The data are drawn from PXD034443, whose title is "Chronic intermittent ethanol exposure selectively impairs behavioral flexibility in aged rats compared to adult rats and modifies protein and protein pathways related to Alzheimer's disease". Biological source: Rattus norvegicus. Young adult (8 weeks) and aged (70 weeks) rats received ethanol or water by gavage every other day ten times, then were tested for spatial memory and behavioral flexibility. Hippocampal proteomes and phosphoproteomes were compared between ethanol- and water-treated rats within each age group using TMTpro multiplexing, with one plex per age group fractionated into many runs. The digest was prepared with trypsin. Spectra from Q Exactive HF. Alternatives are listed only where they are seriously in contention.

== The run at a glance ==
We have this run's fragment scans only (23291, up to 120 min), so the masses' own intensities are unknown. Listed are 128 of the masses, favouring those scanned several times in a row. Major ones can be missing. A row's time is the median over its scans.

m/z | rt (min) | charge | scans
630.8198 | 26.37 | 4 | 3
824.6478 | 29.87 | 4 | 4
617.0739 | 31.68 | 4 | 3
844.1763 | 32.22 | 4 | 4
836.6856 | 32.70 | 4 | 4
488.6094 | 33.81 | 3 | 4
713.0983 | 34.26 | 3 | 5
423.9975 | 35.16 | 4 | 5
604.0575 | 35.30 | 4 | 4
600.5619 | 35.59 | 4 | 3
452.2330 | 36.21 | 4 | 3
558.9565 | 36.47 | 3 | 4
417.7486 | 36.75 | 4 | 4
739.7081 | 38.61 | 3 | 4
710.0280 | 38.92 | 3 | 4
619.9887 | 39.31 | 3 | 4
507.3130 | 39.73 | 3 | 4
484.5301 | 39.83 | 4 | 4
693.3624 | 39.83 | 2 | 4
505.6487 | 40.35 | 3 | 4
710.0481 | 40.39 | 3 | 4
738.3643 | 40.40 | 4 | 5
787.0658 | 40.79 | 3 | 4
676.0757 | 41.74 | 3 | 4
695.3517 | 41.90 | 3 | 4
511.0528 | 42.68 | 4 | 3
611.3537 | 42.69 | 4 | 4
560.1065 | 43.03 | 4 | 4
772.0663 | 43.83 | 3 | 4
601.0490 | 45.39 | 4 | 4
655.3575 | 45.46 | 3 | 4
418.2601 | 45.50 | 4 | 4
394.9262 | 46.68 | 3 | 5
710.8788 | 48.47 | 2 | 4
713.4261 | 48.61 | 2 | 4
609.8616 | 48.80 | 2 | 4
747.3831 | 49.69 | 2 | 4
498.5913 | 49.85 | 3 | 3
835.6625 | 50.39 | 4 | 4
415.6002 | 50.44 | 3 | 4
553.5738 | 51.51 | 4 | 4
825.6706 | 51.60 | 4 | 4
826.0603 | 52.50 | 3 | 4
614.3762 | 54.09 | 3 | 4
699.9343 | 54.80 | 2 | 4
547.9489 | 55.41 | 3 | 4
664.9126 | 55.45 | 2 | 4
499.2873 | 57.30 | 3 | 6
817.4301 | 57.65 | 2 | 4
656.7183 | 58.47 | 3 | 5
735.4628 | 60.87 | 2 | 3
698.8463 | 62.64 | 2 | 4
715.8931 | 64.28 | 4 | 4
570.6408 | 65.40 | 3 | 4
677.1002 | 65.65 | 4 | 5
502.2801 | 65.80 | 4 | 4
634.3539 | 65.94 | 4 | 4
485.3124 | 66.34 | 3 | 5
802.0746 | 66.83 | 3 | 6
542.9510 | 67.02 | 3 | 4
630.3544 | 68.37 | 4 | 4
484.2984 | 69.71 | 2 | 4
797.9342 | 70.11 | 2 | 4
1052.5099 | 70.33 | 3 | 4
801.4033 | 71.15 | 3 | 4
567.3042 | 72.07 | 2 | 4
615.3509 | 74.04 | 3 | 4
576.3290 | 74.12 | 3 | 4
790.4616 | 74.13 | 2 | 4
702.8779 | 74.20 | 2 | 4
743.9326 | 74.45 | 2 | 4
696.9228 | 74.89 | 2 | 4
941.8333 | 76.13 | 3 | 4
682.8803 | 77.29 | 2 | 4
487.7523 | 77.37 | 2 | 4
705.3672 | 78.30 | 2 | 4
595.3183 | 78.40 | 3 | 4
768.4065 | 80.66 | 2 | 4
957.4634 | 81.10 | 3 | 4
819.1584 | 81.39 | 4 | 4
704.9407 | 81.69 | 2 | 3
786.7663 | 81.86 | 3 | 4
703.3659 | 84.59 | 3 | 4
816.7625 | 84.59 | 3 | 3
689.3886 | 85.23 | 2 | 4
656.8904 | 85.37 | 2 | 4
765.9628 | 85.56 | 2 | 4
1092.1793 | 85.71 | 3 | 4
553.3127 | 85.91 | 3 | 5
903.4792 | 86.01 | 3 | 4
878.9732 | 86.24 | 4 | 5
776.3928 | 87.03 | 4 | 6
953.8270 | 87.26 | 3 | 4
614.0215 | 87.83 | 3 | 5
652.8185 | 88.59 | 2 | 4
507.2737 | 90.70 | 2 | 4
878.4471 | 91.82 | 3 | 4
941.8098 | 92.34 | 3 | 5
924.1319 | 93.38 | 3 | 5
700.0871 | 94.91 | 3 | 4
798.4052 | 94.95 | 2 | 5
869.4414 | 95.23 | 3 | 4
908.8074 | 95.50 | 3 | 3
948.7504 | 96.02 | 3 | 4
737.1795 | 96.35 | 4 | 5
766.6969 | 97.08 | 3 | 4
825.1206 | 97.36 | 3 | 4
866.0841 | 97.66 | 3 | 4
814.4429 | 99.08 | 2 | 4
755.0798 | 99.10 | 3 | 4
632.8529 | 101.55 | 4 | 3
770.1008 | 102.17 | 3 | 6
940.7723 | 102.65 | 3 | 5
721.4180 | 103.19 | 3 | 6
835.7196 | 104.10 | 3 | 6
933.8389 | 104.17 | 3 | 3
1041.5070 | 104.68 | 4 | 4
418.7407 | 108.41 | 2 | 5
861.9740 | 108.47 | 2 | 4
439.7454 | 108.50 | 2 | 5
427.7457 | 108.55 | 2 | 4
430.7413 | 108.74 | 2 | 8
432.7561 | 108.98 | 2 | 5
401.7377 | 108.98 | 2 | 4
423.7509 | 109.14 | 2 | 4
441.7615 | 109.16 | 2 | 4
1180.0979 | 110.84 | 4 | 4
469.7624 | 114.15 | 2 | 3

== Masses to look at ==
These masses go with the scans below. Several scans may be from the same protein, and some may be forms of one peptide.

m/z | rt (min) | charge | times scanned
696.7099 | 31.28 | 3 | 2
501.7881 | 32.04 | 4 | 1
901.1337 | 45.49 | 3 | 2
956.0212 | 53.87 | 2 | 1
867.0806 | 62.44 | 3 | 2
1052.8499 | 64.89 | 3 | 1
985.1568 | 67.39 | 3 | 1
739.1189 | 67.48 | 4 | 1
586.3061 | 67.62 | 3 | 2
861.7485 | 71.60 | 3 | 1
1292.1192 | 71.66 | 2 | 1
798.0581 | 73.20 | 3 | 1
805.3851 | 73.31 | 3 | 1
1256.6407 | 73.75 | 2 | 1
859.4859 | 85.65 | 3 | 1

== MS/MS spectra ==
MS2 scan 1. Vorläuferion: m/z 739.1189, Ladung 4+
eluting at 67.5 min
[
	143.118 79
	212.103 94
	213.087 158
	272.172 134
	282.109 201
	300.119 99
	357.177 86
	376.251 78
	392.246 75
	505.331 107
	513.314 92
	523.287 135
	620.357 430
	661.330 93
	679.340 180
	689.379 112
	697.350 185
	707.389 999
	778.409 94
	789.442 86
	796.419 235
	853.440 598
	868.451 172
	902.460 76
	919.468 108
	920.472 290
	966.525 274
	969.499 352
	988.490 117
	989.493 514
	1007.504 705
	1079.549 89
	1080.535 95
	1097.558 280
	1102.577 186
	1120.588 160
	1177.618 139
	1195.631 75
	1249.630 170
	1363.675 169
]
Peptide call: [TMTpro]-AM[Oxidation]SSVGIQTISDC[Carbamidomethyl]SVQTEPEQLPR
Match probability: 99%
From: Protein bassoon (Bsn, O88778)
Peak annotations: y2 = 272.172, y4 = 513.314, y7 = 868.451, y8 = 969.499, y9 = 1097.558, b1 = 376.251, b2 = 523.287, b4 = 697.350, b5 = 796.419, b6 = 853.440, b7 = 966.525, b9 = 1195.631, y9-H2O = 1079.549, y9-NH3 = 1080.535, b4-H2O = 679.340, b5-H2O = 778.409, b6-CH4SO = 789.442, b9-H2O = 1177.618

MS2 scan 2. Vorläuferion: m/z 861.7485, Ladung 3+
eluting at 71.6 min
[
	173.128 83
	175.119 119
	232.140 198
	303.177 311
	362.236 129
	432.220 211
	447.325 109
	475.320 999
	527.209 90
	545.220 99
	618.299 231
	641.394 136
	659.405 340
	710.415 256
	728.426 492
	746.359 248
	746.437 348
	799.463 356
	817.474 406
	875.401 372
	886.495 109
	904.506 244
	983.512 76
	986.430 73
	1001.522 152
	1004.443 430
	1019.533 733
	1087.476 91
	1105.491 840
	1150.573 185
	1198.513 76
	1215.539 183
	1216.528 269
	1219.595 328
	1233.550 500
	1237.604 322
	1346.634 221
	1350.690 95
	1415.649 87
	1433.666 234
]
Peptide call: [TMTpro]-GLPSSASDMSLQTEEQWEAGR
Match probability: 99%
From: Protein bassoon (Bsn, O88778)
Peak annotations: y1 = 175.119, y2 = 232.140, y3 = 303.177, y4 = 432.220, y5 = 618.299, y6 = 746.359, y7 = 875.401, y8 = 1004.443, y9 = 1105.491, y10 = 1233.550, y11 = 1346.634, y12 = 1433.666, b1 = 362.236, b2 = 475.320, b4 = 659.405, b5 = 746.437, b6 = 817.474, b7 = 904.506, b8 = 1019.533, b9 = 1150.573, b10 = 1237.604, b11 = 1350.690, y8-H2O = 986.430, y9-H2O = 1087.476, y10-H2O = 1215.539, y10-NH3 = 1216.528, y12-H2O = 1415.649, b4-H2O = 641.394, b5-H2O = 728.426, b6-H2O = 799.463, b7-H2O = 886.495, b8-H2O = 1001.522, b10-H2O = 1219.595, a2 = 447.325, internal PSSASD = 545.220

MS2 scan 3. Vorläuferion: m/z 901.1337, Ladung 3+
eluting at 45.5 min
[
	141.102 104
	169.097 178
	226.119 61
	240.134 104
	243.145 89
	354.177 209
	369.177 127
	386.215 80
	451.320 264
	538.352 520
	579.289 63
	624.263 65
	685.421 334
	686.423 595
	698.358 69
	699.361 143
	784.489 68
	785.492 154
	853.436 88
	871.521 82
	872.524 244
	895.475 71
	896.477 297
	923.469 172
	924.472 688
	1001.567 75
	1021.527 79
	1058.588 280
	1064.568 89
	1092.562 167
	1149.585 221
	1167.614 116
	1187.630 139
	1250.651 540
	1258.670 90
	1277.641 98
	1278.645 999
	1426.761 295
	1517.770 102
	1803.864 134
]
Peptide call: TGARPGGTPGAPAGQPAAEGESVFSK[TMTpro]
Match probability: 90%
From: Protein bassoon (Bsn, O88778)
Peak annotations: y1 = 451.320, y2 = 538.352, y3 = 685.421, y4 = 784.489, y5 = 871.521, b4 = 386.215, b8 = 698.358, b11 = 923.469, y22-H2O(2+) = 1149.585, a11 = 895.475, internal PGA = 226.119, internal APA = 240.134, internal PAGQ = 354.177, internal PAAE = 369.177

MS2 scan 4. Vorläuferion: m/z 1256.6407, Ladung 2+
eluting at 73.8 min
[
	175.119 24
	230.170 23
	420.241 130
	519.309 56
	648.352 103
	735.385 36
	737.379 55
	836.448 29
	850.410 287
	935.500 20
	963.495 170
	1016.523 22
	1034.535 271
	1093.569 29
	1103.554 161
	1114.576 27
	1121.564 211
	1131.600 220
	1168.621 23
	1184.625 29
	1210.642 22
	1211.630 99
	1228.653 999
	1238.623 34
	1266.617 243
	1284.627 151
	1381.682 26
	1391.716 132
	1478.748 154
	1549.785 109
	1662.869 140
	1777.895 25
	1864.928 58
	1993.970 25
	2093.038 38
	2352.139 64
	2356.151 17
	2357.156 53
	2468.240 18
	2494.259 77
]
Peptide call: [TMTpro]-DVESDLASYPPPTVSSSLTSR
Match probability: 99%
From: Protein bassoon (Bsn, O88778)
Peak annotations: y1 = 175.119, y7 = 737.379, y8 = 836.448, y11 = 1131.600, y12 = 1228.653, y13 = 1391.716, y15 = 1549.785, y16 = 1662.869, y17 = 1777.895, y18 = 1864.928, y19 = 1993.970, y20 = 2093.038, b1 = 420.241, b2 = 519.309, b3 = 648.352, b4 = 735.385, b5 = 850.410, b6 = 963.495, b7 = 1034.535, b8 = 1121.564, b9 = 1284.627, b10 = 1381.682, y11-NH3 = 1114.576, y12-H2O = 1210.642, y12-NH3 = 1211.630, b7-H2O = 1016.523, b8-H2O = 1103.554, b9-H2O = 1266.617, a6 = 935.500, a8 = 1093.569

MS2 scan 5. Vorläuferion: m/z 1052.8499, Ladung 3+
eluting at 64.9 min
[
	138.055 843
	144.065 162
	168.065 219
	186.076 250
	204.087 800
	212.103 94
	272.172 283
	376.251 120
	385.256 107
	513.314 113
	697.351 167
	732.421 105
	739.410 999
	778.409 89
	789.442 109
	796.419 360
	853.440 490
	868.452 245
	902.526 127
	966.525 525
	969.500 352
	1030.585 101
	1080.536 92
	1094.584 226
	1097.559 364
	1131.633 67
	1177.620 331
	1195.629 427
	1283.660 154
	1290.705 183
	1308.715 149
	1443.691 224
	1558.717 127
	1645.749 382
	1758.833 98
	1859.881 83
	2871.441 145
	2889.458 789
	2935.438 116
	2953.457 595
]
Peptide call: [TMTpro]-AM[Oxidation]SSVGIQTISDC[Carbamidomethyl]SVQTEPEQLPR + O-linked sugar of composition HexNAc1 (+203.079 Da) (site open)
Match probability: 90%
From: Protein bassoon (Bsn, O88778)
Peak annotations: y2 = 272.172, y3 = 385.256, y4 = 513.314, y6 = 739.410, y7 = 868.452, y8 = 969.500, y9 = 1097.559, y11 = 1283.660, y12 = 1443.691, y13 = 1558.717, y14 = 1645.749, y15 = 1758.833, y16 = 1859.881, b1 = 376.251, b4 = 697.351, b5 = 796.419, b6 = 853.440, b7 = 966.525, b8 = 1094.584, b9 = 1195.629, b10 = 1308.715, y9-NH3 = 1080.536, b5-CH4SO = 732.421, b5-H2O = 778.409, b6-CH4SO = 789.442, b7-CH4SO = 902.526, b8-CH4SO = 1030.585, b9-CH4SO = 1131.633, b9-H2O = 1177.620, b10-H2O = 1290.705, oxonium HexNAc fragment = 138.055, oxonium HexNAc fragment = 144.065, oxonium HexNAc-2H2O = 168.065, oxonium HexNAc-H2O = 186.076, oxonium HexNAc = 204.087, Y0 = 2953.457

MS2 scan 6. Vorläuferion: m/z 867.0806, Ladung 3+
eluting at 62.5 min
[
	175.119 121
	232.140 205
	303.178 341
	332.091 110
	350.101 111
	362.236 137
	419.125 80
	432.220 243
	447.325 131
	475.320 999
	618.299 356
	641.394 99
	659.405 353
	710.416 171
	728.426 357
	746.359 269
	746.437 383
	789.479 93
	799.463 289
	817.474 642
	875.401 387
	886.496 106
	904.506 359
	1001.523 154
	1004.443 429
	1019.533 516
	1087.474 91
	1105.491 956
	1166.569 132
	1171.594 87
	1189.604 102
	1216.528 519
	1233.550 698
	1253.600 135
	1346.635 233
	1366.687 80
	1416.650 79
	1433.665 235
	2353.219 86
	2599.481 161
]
Compared with scan 2, the neutral mass is about 16.00 Da heavier. Shared peaks include scan 2's y5, y6, y7, y8, y9, y10, y11 and y12. Shifted by that mass: scan 2's b9 to 1166.569, b10 to 1253.600, b11 to 1366.687.
Peptide call: [TMTpro]-GLPSSASDM[Oxidation]SLQTEEQWEAGR
Match probability: 99%
From: Protein bassoon (Bsn, O88778)
Peak annotations: y1 = 175.119, y2 = 232.140, y3 = 303.178, y4 = 432.220, y5 = 618.299, y6 = 746.359, y7 = 875.401, y8 = 1004.443, y9 = 1105.491, y10 = 1233.550, y11 = 1346.635, y12 = 1433.665, b1 = 362.236, b2 = 475.320, b4 = 659.405, b5 = 746.437, b6 = 817.474, b7 = 904.506, b8 = 1019.533, b9 = 1166.569, b10 = 1253.600, b11 = 1366.687, y9-H2O = 1087.474, y10-NH3 = 1216.528, y12-NH3 = 1416.650, b4-H2O = 641.394, b5-H2O = 728.426, b6-H2O = 799.463, b7-H2O = 886.496, b8-H2O = 1001.523, b10-CH4SO = 1189.604, a2 = 447.325, a6 = 789.479, internal SDM[Oxidation]-H2O = 332.091, internal SDM[Oxidation] = 350.101

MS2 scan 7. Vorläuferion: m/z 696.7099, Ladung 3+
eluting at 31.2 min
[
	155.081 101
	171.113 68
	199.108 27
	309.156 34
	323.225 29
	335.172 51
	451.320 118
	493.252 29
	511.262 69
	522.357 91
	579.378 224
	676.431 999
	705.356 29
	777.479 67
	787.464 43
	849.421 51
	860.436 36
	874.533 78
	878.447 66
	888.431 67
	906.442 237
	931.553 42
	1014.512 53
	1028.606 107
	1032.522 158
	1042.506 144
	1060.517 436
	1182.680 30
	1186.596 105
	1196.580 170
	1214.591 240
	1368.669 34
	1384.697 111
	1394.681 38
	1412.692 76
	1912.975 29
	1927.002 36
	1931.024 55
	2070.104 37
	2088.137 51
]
Peptide call: EAGPRPPGSGPGPGPTPGAK[TMTpro]
Match probability: 99%
From: Protein bassoon (Bsn, O88778)
Peak annotations: y1 = 451.320, y2 = 522.357, y3 = 579.378, y4 = 676.431, y5 = 777.479, y6 = 874.533, y7 = 931.553, y8 = 1028.606, y10 = 1182.680, b5 = 511.262, b9 = 849.421, b10 = 906.442, b12 = 1060.517, b14 = 1214.591, b16 = 1412.692, b5-H2O = 493.252, b10-H2O = 888.431, b12-H2O = 1042.506, b14-H2O = 1196.580, b16-H2O = 1394.681, a10 = 878.447, a12 = 1032.522, a14 = 1186.596, a16 = 1384.697, internal GP = 155.081, internal PT-CO = 171.113, internal PT = 199.108, internal GPGP = 309.156

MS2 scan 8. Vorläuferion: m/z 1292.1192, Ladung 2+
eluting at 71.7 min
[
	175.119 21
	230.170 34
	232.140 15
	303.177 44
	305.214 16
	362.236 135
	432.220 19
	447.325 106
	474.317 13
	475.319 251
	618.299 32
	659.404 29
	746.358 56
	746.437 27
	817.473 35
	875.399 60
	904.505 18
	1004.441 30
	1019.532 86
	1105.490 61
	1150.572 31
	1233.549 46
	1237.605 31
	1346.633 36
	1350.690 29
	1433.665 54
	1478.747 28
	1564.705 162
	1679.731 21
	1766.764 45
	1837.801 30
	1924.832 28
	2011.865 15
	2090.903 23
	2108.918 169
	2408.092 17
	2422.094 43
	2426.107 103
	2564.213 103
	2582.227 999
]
Same neutral mass as scan 2, at another charge and at about the same time. Recurring here: scan 2's y5, y6, y7, y8, y9, y10, y11 and y12.
Peptide call: [TMTpro]-GLPSSASDMSLQTEEQWEAGR
Match probability: 99%
From: Protein bassoon (Bsn, O88778)
Peak annotations: y1 = 175.119, y2 = 232.140, y3 = 303.177, y4 = 432.220, y5 = 618.299, y6 = 746.358, y7 = 875.399, y8 = 1004.441, y9 = 1105.490, y10 = 1233.549, y11 = 1346.633, y12 = 1433.665, y13 = 1564.705, y14 = 1679.731, y15 = 1766.764, y16 = 1837.801, y17 = 1924.832, y18 = 2011.865, y19 = 2108.918, b1 = 362.236, b2 = 475.319, b4 = 659.404, b5 = 746.437, b6 = 817.473, b7 = 904.505, b8 = 1019.532, b9 = 1150.572, b10 = 1237.605, b11 = 1350.690, b12 = 1478.747, y19-H2O = 2090.903, a2 = 447.325, whole tag = 305.214

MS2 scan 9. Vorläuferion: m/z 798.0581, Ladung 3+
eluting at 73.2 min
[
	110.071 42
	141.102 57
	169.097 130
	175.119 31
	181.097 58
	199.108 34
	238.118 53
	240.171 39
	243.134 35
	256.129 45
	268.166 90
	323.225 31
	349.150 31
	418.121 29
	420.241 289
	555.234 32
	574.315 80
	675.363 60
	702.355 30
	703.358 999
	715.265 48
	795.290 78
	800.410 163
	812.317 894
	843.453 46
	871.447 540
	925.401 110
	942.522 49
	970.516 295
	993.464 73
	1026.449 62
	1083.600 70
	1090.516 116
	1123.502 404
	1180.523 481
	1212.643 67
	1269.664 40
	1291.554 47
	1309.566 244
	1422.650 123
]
Peptide call: [TMTpro]-DPGEPAVLEGPTLPC[Carbamidomethyl]C[Carbamidomethyl]YGR
Match probability: 99%
From: Protein bassoon (Bsn, O88778)
Peak annotations: y1 = 175.119, y4 = 555.234, y5 = 715.265, y6 = 812.317, y7 = 925.401, y8 = 1026.449, y9 = 1123.502, y10 = 1180.523, y11 = 1309.566, y12 = 1422.650, b1 = 420.241, b3 = 574.315, b4 = 703.358, b5 = 800.410, b6 = 871.447, b7 = 970.516, b8 = 1083.600, b9 = 1212.643, b10 = 1269.664, y6-NH3 = 795.290, y11-H2O = 1291.554, a4 = 675.363, a6 = 843.453, a7 = 942.522, internal PA-CO = 141.102, internal PA = 169.097, internal PT-H2O = 181.097, internal PT = 199.108, internal GPT-H2O = 238.118, internal LE = 243.134, internal GPT = 256.129, internal PAV = 268.166, internal PC[Carbamidomethyl]C[Carbamidomethyl] = 418.121

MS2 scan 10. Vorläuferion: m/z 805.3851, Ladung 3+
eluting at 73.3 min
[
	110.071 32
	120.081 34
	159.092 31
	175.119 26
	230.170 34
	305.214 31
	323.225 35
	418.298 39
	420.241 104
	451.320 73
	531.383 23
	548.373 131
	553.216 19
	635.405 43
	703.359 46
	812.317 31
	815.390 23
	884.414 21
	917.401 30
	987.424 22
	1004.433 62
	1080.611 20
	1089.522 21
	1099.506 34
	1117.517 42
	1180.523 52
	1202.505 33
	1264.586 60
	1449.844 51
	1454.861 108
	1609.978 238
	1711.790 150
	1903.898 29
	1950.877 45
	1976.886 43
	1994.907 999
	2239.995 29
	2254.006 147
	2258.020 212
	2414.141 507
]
Peptide call: [TMTpro]-DPGEPAVLEGPTLPC[Carbamidomethyl]C[Carbamidomethyl]YGR with a sodium ion in place of a proton (+21.982 Da); the site is not settled
Match probability: 40%
From: Protein bassoon (Bsn, O88778), if the peptide is right
Peak annotations: y1 = 175.119, y6 = 812.317, y10 = 1180.523, y15 = 1711.790, y18 = 1994.907, b1 = 420.241, b4 = 703.359, y18-H2O = 1976.886, parent = 2414.141, whole tag = 305.214

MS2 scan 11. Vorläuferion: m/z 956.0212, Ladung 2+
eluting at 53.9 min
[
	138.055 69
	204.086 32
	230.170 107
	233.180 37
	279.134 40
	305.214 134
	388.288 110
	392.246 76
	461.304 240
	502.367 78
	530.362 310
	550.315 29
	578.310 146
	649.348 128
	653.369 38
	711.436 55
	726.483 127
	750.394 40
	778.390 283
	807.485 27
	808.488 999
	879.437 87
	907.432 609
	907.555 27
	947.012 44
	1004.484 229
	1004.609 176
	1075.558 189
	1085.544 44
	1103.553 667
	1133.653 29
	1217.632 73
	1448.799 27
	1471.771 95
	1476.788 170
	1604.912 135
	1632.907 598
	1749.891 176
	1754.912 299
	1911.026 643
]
Peptide call: [TMTpro]-SGEAEEPVPK[TMTpro]PY
Match probability: 99%
From: Protein bassoon (Bsn, O88778)
Peak annotations: y2 = 279.134, y3 = 711.436, y4 = 808.488, y5 = 907.555, y6 = 1004.609, y7 = 1133.653, b1 = 392.246, b3 = 578.310, b4 = 649.348, b5 = 778.390, b6 = 907.432, b7 = 1004.484, b8 = 1103.553, b10 = 1632.907, b8-H2O = 1085.544, a3 = 550.315, a5 = 750.394, a6 = 879.437, a8 = 1075.558, a10 = 1604.912, parent-H2O(2+) = 947.012, parent = 1911.026, internal PK[TMTpro]-CO = 502.367, internal PK[TMTpro] = 530.362, internal PVPK[TMTpro] = 726.483, whole tag = 305.214

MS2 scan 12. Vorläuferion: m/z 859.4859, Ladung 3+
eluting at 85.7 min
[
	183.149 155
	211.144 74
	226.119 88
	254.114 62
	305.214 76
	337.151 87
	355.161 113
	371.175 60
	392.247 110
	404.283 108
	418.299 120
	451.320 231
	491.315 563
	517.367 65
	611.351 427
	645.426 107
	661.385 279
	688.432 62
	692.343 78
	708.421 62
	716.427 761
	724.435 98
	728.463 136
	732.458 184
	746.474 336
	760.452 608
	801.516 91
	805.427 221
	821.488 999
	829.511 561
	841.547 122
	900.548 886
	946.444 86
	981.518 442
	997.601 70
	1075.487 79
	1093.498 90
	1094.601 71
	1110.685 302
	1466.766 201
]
Peptide call: [TMTpro]-SVPQIAPLPSSTLC[Carbamidomethyl]PIC[Carbamidomethyl]K[TMTpro]
Match probability: 99%
From: Protein bassoon (Bsn, O88778)
Peak annotations: y1 = 451.320, y2 = 611.351, y3 = 724.435, y4 = 821.488, y5 = 981.518, y6 = 1094.601, y10 = 1466.766, b1 = 392.247, b2 = 491.315, b4 = 716.427, b5 = 829.511, b6 = 900.548, b7 = 997.601, b8 = 1110.685, a4 = 688.432, a5 = 801.516, internal PL-CO = 183.149, internal PL = 211.144, internal PQ = 226.119, internal LC[Carbamidomethyl]P = 371.175, whole tag = 305.214

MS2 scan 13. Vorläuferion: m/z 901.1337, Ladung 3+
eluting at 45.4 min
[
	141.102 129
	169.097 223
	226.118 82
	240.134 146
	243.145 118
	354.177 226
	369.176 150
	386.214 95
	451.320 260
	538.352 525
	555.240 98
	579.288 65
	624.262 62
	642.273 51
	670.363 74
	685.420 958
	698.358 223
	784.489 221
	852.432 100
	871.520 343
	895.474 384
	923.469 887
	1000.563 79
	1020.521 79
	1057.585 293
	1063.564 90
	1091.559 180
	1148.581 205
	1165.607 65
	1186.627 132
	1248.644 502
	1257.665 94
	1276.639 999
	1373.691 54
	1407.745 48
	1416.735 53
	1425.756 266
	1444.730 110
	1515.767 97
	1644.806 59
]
The same precursor as scan 3 and at about the same time. Shared peaks include scan 3's b4, b8, b11, y1, y2, y3, y4 and y5.
Peptide call: TGARPGGTPGAPAGQPAAEGESVFSK[TMTpro]
Match probability: 99%
From: Protein bassoon (Bsn, O88778)
Peak annotations: y1 = 451.320, y2 = 538.352, y3 = 685.420, y4 = 784.489, y5 = 871.520, y6 = 1000.563, y7 = 1057.585, y8 = 1186.627, y9 = 1257.665, y11 = 1425.756, b4 = 386.214, b8 = 698.358, b10 = 852.432, b11 = 923.469, b12 = 1020.521, b13 = 1091.559, b14 = 1148.581, b15 = 1276.639, b16 = 1373.691, b17 = 1444.730, b18 = 1515.767, b19 = 1644.806, y11-H2O = 1407.745, a8 = 670.363, a11 = 895.474, a13 = 1063.564, a15 = 1248.644, a17 = 1416.735, internal AP-CO = 141.102, internal AP = 169.097, internal QP = 226.118, internal APA = 240.134, internal PAGQ = 354.177, internal PAAE = 369.176, internal PAAEGE = 555.240

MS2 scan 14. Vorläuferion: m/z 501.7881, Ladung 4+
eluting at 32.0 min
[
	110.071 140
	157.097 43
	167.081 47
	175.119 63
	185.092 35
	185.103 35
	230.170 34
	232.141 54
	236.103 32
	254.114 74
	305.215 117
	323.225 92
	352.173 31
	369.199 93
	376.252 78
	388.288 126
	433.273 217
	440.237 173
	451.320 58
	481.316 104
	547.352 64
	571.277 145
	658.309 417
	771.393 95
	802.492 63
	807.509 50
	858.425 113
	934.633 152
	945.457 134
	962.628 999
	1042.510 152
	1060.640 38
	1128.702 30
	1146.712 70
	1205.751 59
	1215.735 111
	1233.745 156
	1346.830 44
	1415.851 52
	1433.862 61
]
Peptide call: [TMTpro]-AGPK[TMTpro]PSSLSMAHGR
Match probability: 99%
From: Protein bassoon (Bsn, O88778)
Peak annotations: y1 = 175.119, y2 = 232.141, y3 = 369.199, y3(2+) = 185.103, y4 = 440.237, y5 = 571.277, y6 = 658.309, y7 = 771.393, y8 = 858.425, y9 = 945.457, y10 = 1042.510, b1 = 376.252, b2 = 433.273, b4 = 962.628, b6 = 1146.712, b7 = 1233.745, b8 = 1346.830, b9 = 1433.862, y3-NH3 = 352.173, b6-H2O = 1128.702, b7-H2O = 1215.735, b9-H2O = 1415.851, a4 = 934.633, a7 = 1205.751, internal PS-CO = 157.097, internal PS-H2O = 167.081, internal PS = 185.092, Imm-H = 110.071, whole tag = 305.215

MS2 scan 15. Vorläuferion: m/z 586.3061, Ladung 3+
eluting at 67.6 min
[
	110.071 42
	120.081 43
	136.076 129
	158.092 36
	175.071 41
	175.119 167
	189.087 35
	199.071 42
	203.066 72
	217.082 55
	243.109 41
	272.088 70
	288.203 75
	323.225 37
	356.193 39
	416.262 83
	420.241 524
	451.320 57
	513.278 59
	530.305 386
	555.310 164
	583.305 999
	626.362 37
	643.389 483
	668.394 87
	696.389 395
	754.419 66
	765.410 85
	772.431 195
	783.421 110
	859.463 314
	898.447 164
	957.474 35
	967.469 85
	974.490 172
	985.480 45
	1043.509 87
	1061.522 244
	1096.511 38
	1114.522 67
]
Peptide call: [TMTpro]-DYLSDSELNQLR
Match probability: 99%
From: Protein bassoon (Bsn, O88778)
Peak annotations: y1 = 175.119, y2 = 288.203, y3 = 416.262, y4 = 530.305, y5 = 643.389, y6 = 772.431, y7 = 859.463, y8 = 974.490, y9 = 1061.522, b1 = 420.241, b2 = 583.305, b3 = 696.389, b4 = 783.421, b5 = 898.447, b6 = 985.480, b7 = 1114.522, y1-NH3 = 158.092, y4-NH3 = 513.278, y5-NH3 = 626.362, y6-H2O = 754.419, y9-H2O = 1043.509, b4-H2O = 765.410, b6-H2O = 967.469, b7-H2O = 1096.511, a2 = 555.310, a3 = 668.394, internal SD-CO = 175.071, internal SE-CO = 189.087, internal SE-H2O = 199.071, internal SD = 203.066, internal SE = 217.082, internal NQ = 243.109, internal LNQ = 356.193, Imm-Y = 136.076

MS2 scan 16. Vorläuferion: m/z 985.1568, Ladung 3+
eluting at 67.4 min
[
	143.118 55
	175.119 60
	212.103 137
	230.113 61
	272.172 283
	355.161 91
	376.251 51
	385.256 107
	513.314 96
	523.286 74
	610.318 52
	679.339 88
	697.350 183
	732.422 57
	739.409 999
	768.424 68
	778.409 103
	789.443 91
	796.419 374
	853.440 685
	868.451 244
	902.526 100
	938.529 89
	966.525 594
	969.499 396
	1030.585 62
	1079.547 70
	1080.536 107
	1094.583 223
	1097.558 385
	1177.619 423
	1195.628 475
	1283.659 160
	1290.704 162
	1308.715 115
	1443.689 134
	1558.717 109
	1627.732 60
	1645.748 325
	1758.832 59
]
Same neutral mass as scan 1, in a different charge state and at about the same time. Recurring here: that scan's b6, b7, b9, y2, y4, y7, y8 and y9.
Peptide call: [TMTpro]-AM[Oxidation]SSVGIQTISDC[Carbamidomethyl]SVQTEPEQLPR
Match probability: 99%
From: Protein bassoon (Bsn, O88778)
Peak annotations: y1 = 175.119, y2 = 272.172, y3 = 385.256, y4 = 513.314, y6 = 739.409, y7 = 868.451, y8 = 969.499, y9 = 1097.558, y11 = 1283.659, y12 = 1443.689, y13 = 1558.717, y14 = 1645.748, y15 = 1758.832, b1 = 376.251, b2 = 523.286, b3 = 610.318, b4 = 697.350, b5 = 796.419, b6 = 853.440, b7 = 966.525, b8 = 1094.583, b9 = 1195.628, b10 = 1308.715, y9-NH3 = 1080.536, y14-H2O = 1627.732, b4-H2O = 679.339, b5-CH4SO = 732.422, b5-H2O = 778.409, b6-CH4SO = 789.443, b7-CH4SO = 902.526, b8-CH4SO = 1030.585, b9-H2O = 1177.619, b10-H2O = 1290.704, a5 = 768.424, a7 = 938.529, internal QT-H2O = 212.103, internal QT = 230.113, internal PEQ = 355.161

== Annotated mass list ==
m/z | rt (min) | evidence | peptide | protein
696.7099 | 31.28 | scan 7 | EAGPRPPGSGPGPGPTPGAK[TMTpro] | Bsn
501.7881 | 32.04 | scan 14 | [TMTpro]-AGPK[TMTpro]PSSLSMAHGR | Bsn
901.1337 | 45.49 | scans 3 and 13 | TGARPGGTPGAPAGQPAAEGESVFSK[TMTpro] | Bsn
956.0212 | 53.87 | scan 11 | [TMTpro]-SGEAEEPVPK[TMTpro]PY | Bsn
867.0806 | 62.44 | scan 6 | [TMTpro]-GLPSSASDM[Oxidation]SLQTEEQWEAGR | Bsn
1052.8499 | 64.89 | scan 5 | [TMTpro]-AM[Oxidation]SSVGIQTISDC[Carbamidomethyl]SVQTEPEQLPR with O-linked sugar of composition HexNAc1 (+203.079 Da); the site is not settled | Bsn
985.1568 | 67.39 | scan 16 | [TMTpro]-AM[Oxidation]SSVGIQTISDC[Carbamidomethyl]SVQTEPEQLPR | Bsn
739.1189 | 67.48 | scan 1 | [TMTpro]-AM[Oxidation]SSVGIQTISDC[Carbamidomethyl]SVQTEPEQLPR | Bsn
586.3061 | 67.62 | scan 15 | [TMTpro]-DYLSDSELNQLR | Bsn
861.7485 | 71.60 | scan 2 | [TMTpro]-GLPSSASDMSLQTEEQWEAGR | Bsn
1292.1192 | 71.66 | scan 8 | [TMTpro]-GLPSSASDMSLQTEEQWEAGR | Bsn
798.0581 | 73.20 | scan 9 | [TMTpro]-DPGEPAVLEGPTLPC[Carbamidomethyl]C[Carbamidomethyl]YGR | Bsn
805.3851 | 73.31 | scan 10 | [TMTpro]-DPGEPAVLEGPTLPC[Carbamidomethyl]C[Carbamidomethyl]YGR plus a sodium ion in place of a proton (+21.982 Da), site not determined (only a guess) | Bsn, if the peptide is right
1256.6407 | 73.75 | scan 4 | [TMTpro]-DVESDLASYPPPTVSSSLTSR | Bsn
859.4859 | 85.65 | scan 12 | [TMTpro]-SVPQIAPLPSSTLC[Carbamidomethyl]PIC[Carbamidomethyl]K[TMTpro] | Bsn

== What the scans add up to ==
- Scans 1, 2, 3, 4, 5, 6, 7, 8, 9, 11, 12, 13, 14, 15 and 16: 10 peptides of Protein bassoon (Bsn, O88778). These scans cover residues 154-171, 391-410, 655-666, 2524-2544, 2654-2677, 3004-3015, 3263-3281, 3375-3395, 3475-3488 and 3885-3910 of its 3938 residues. Scan 10 may belong here too.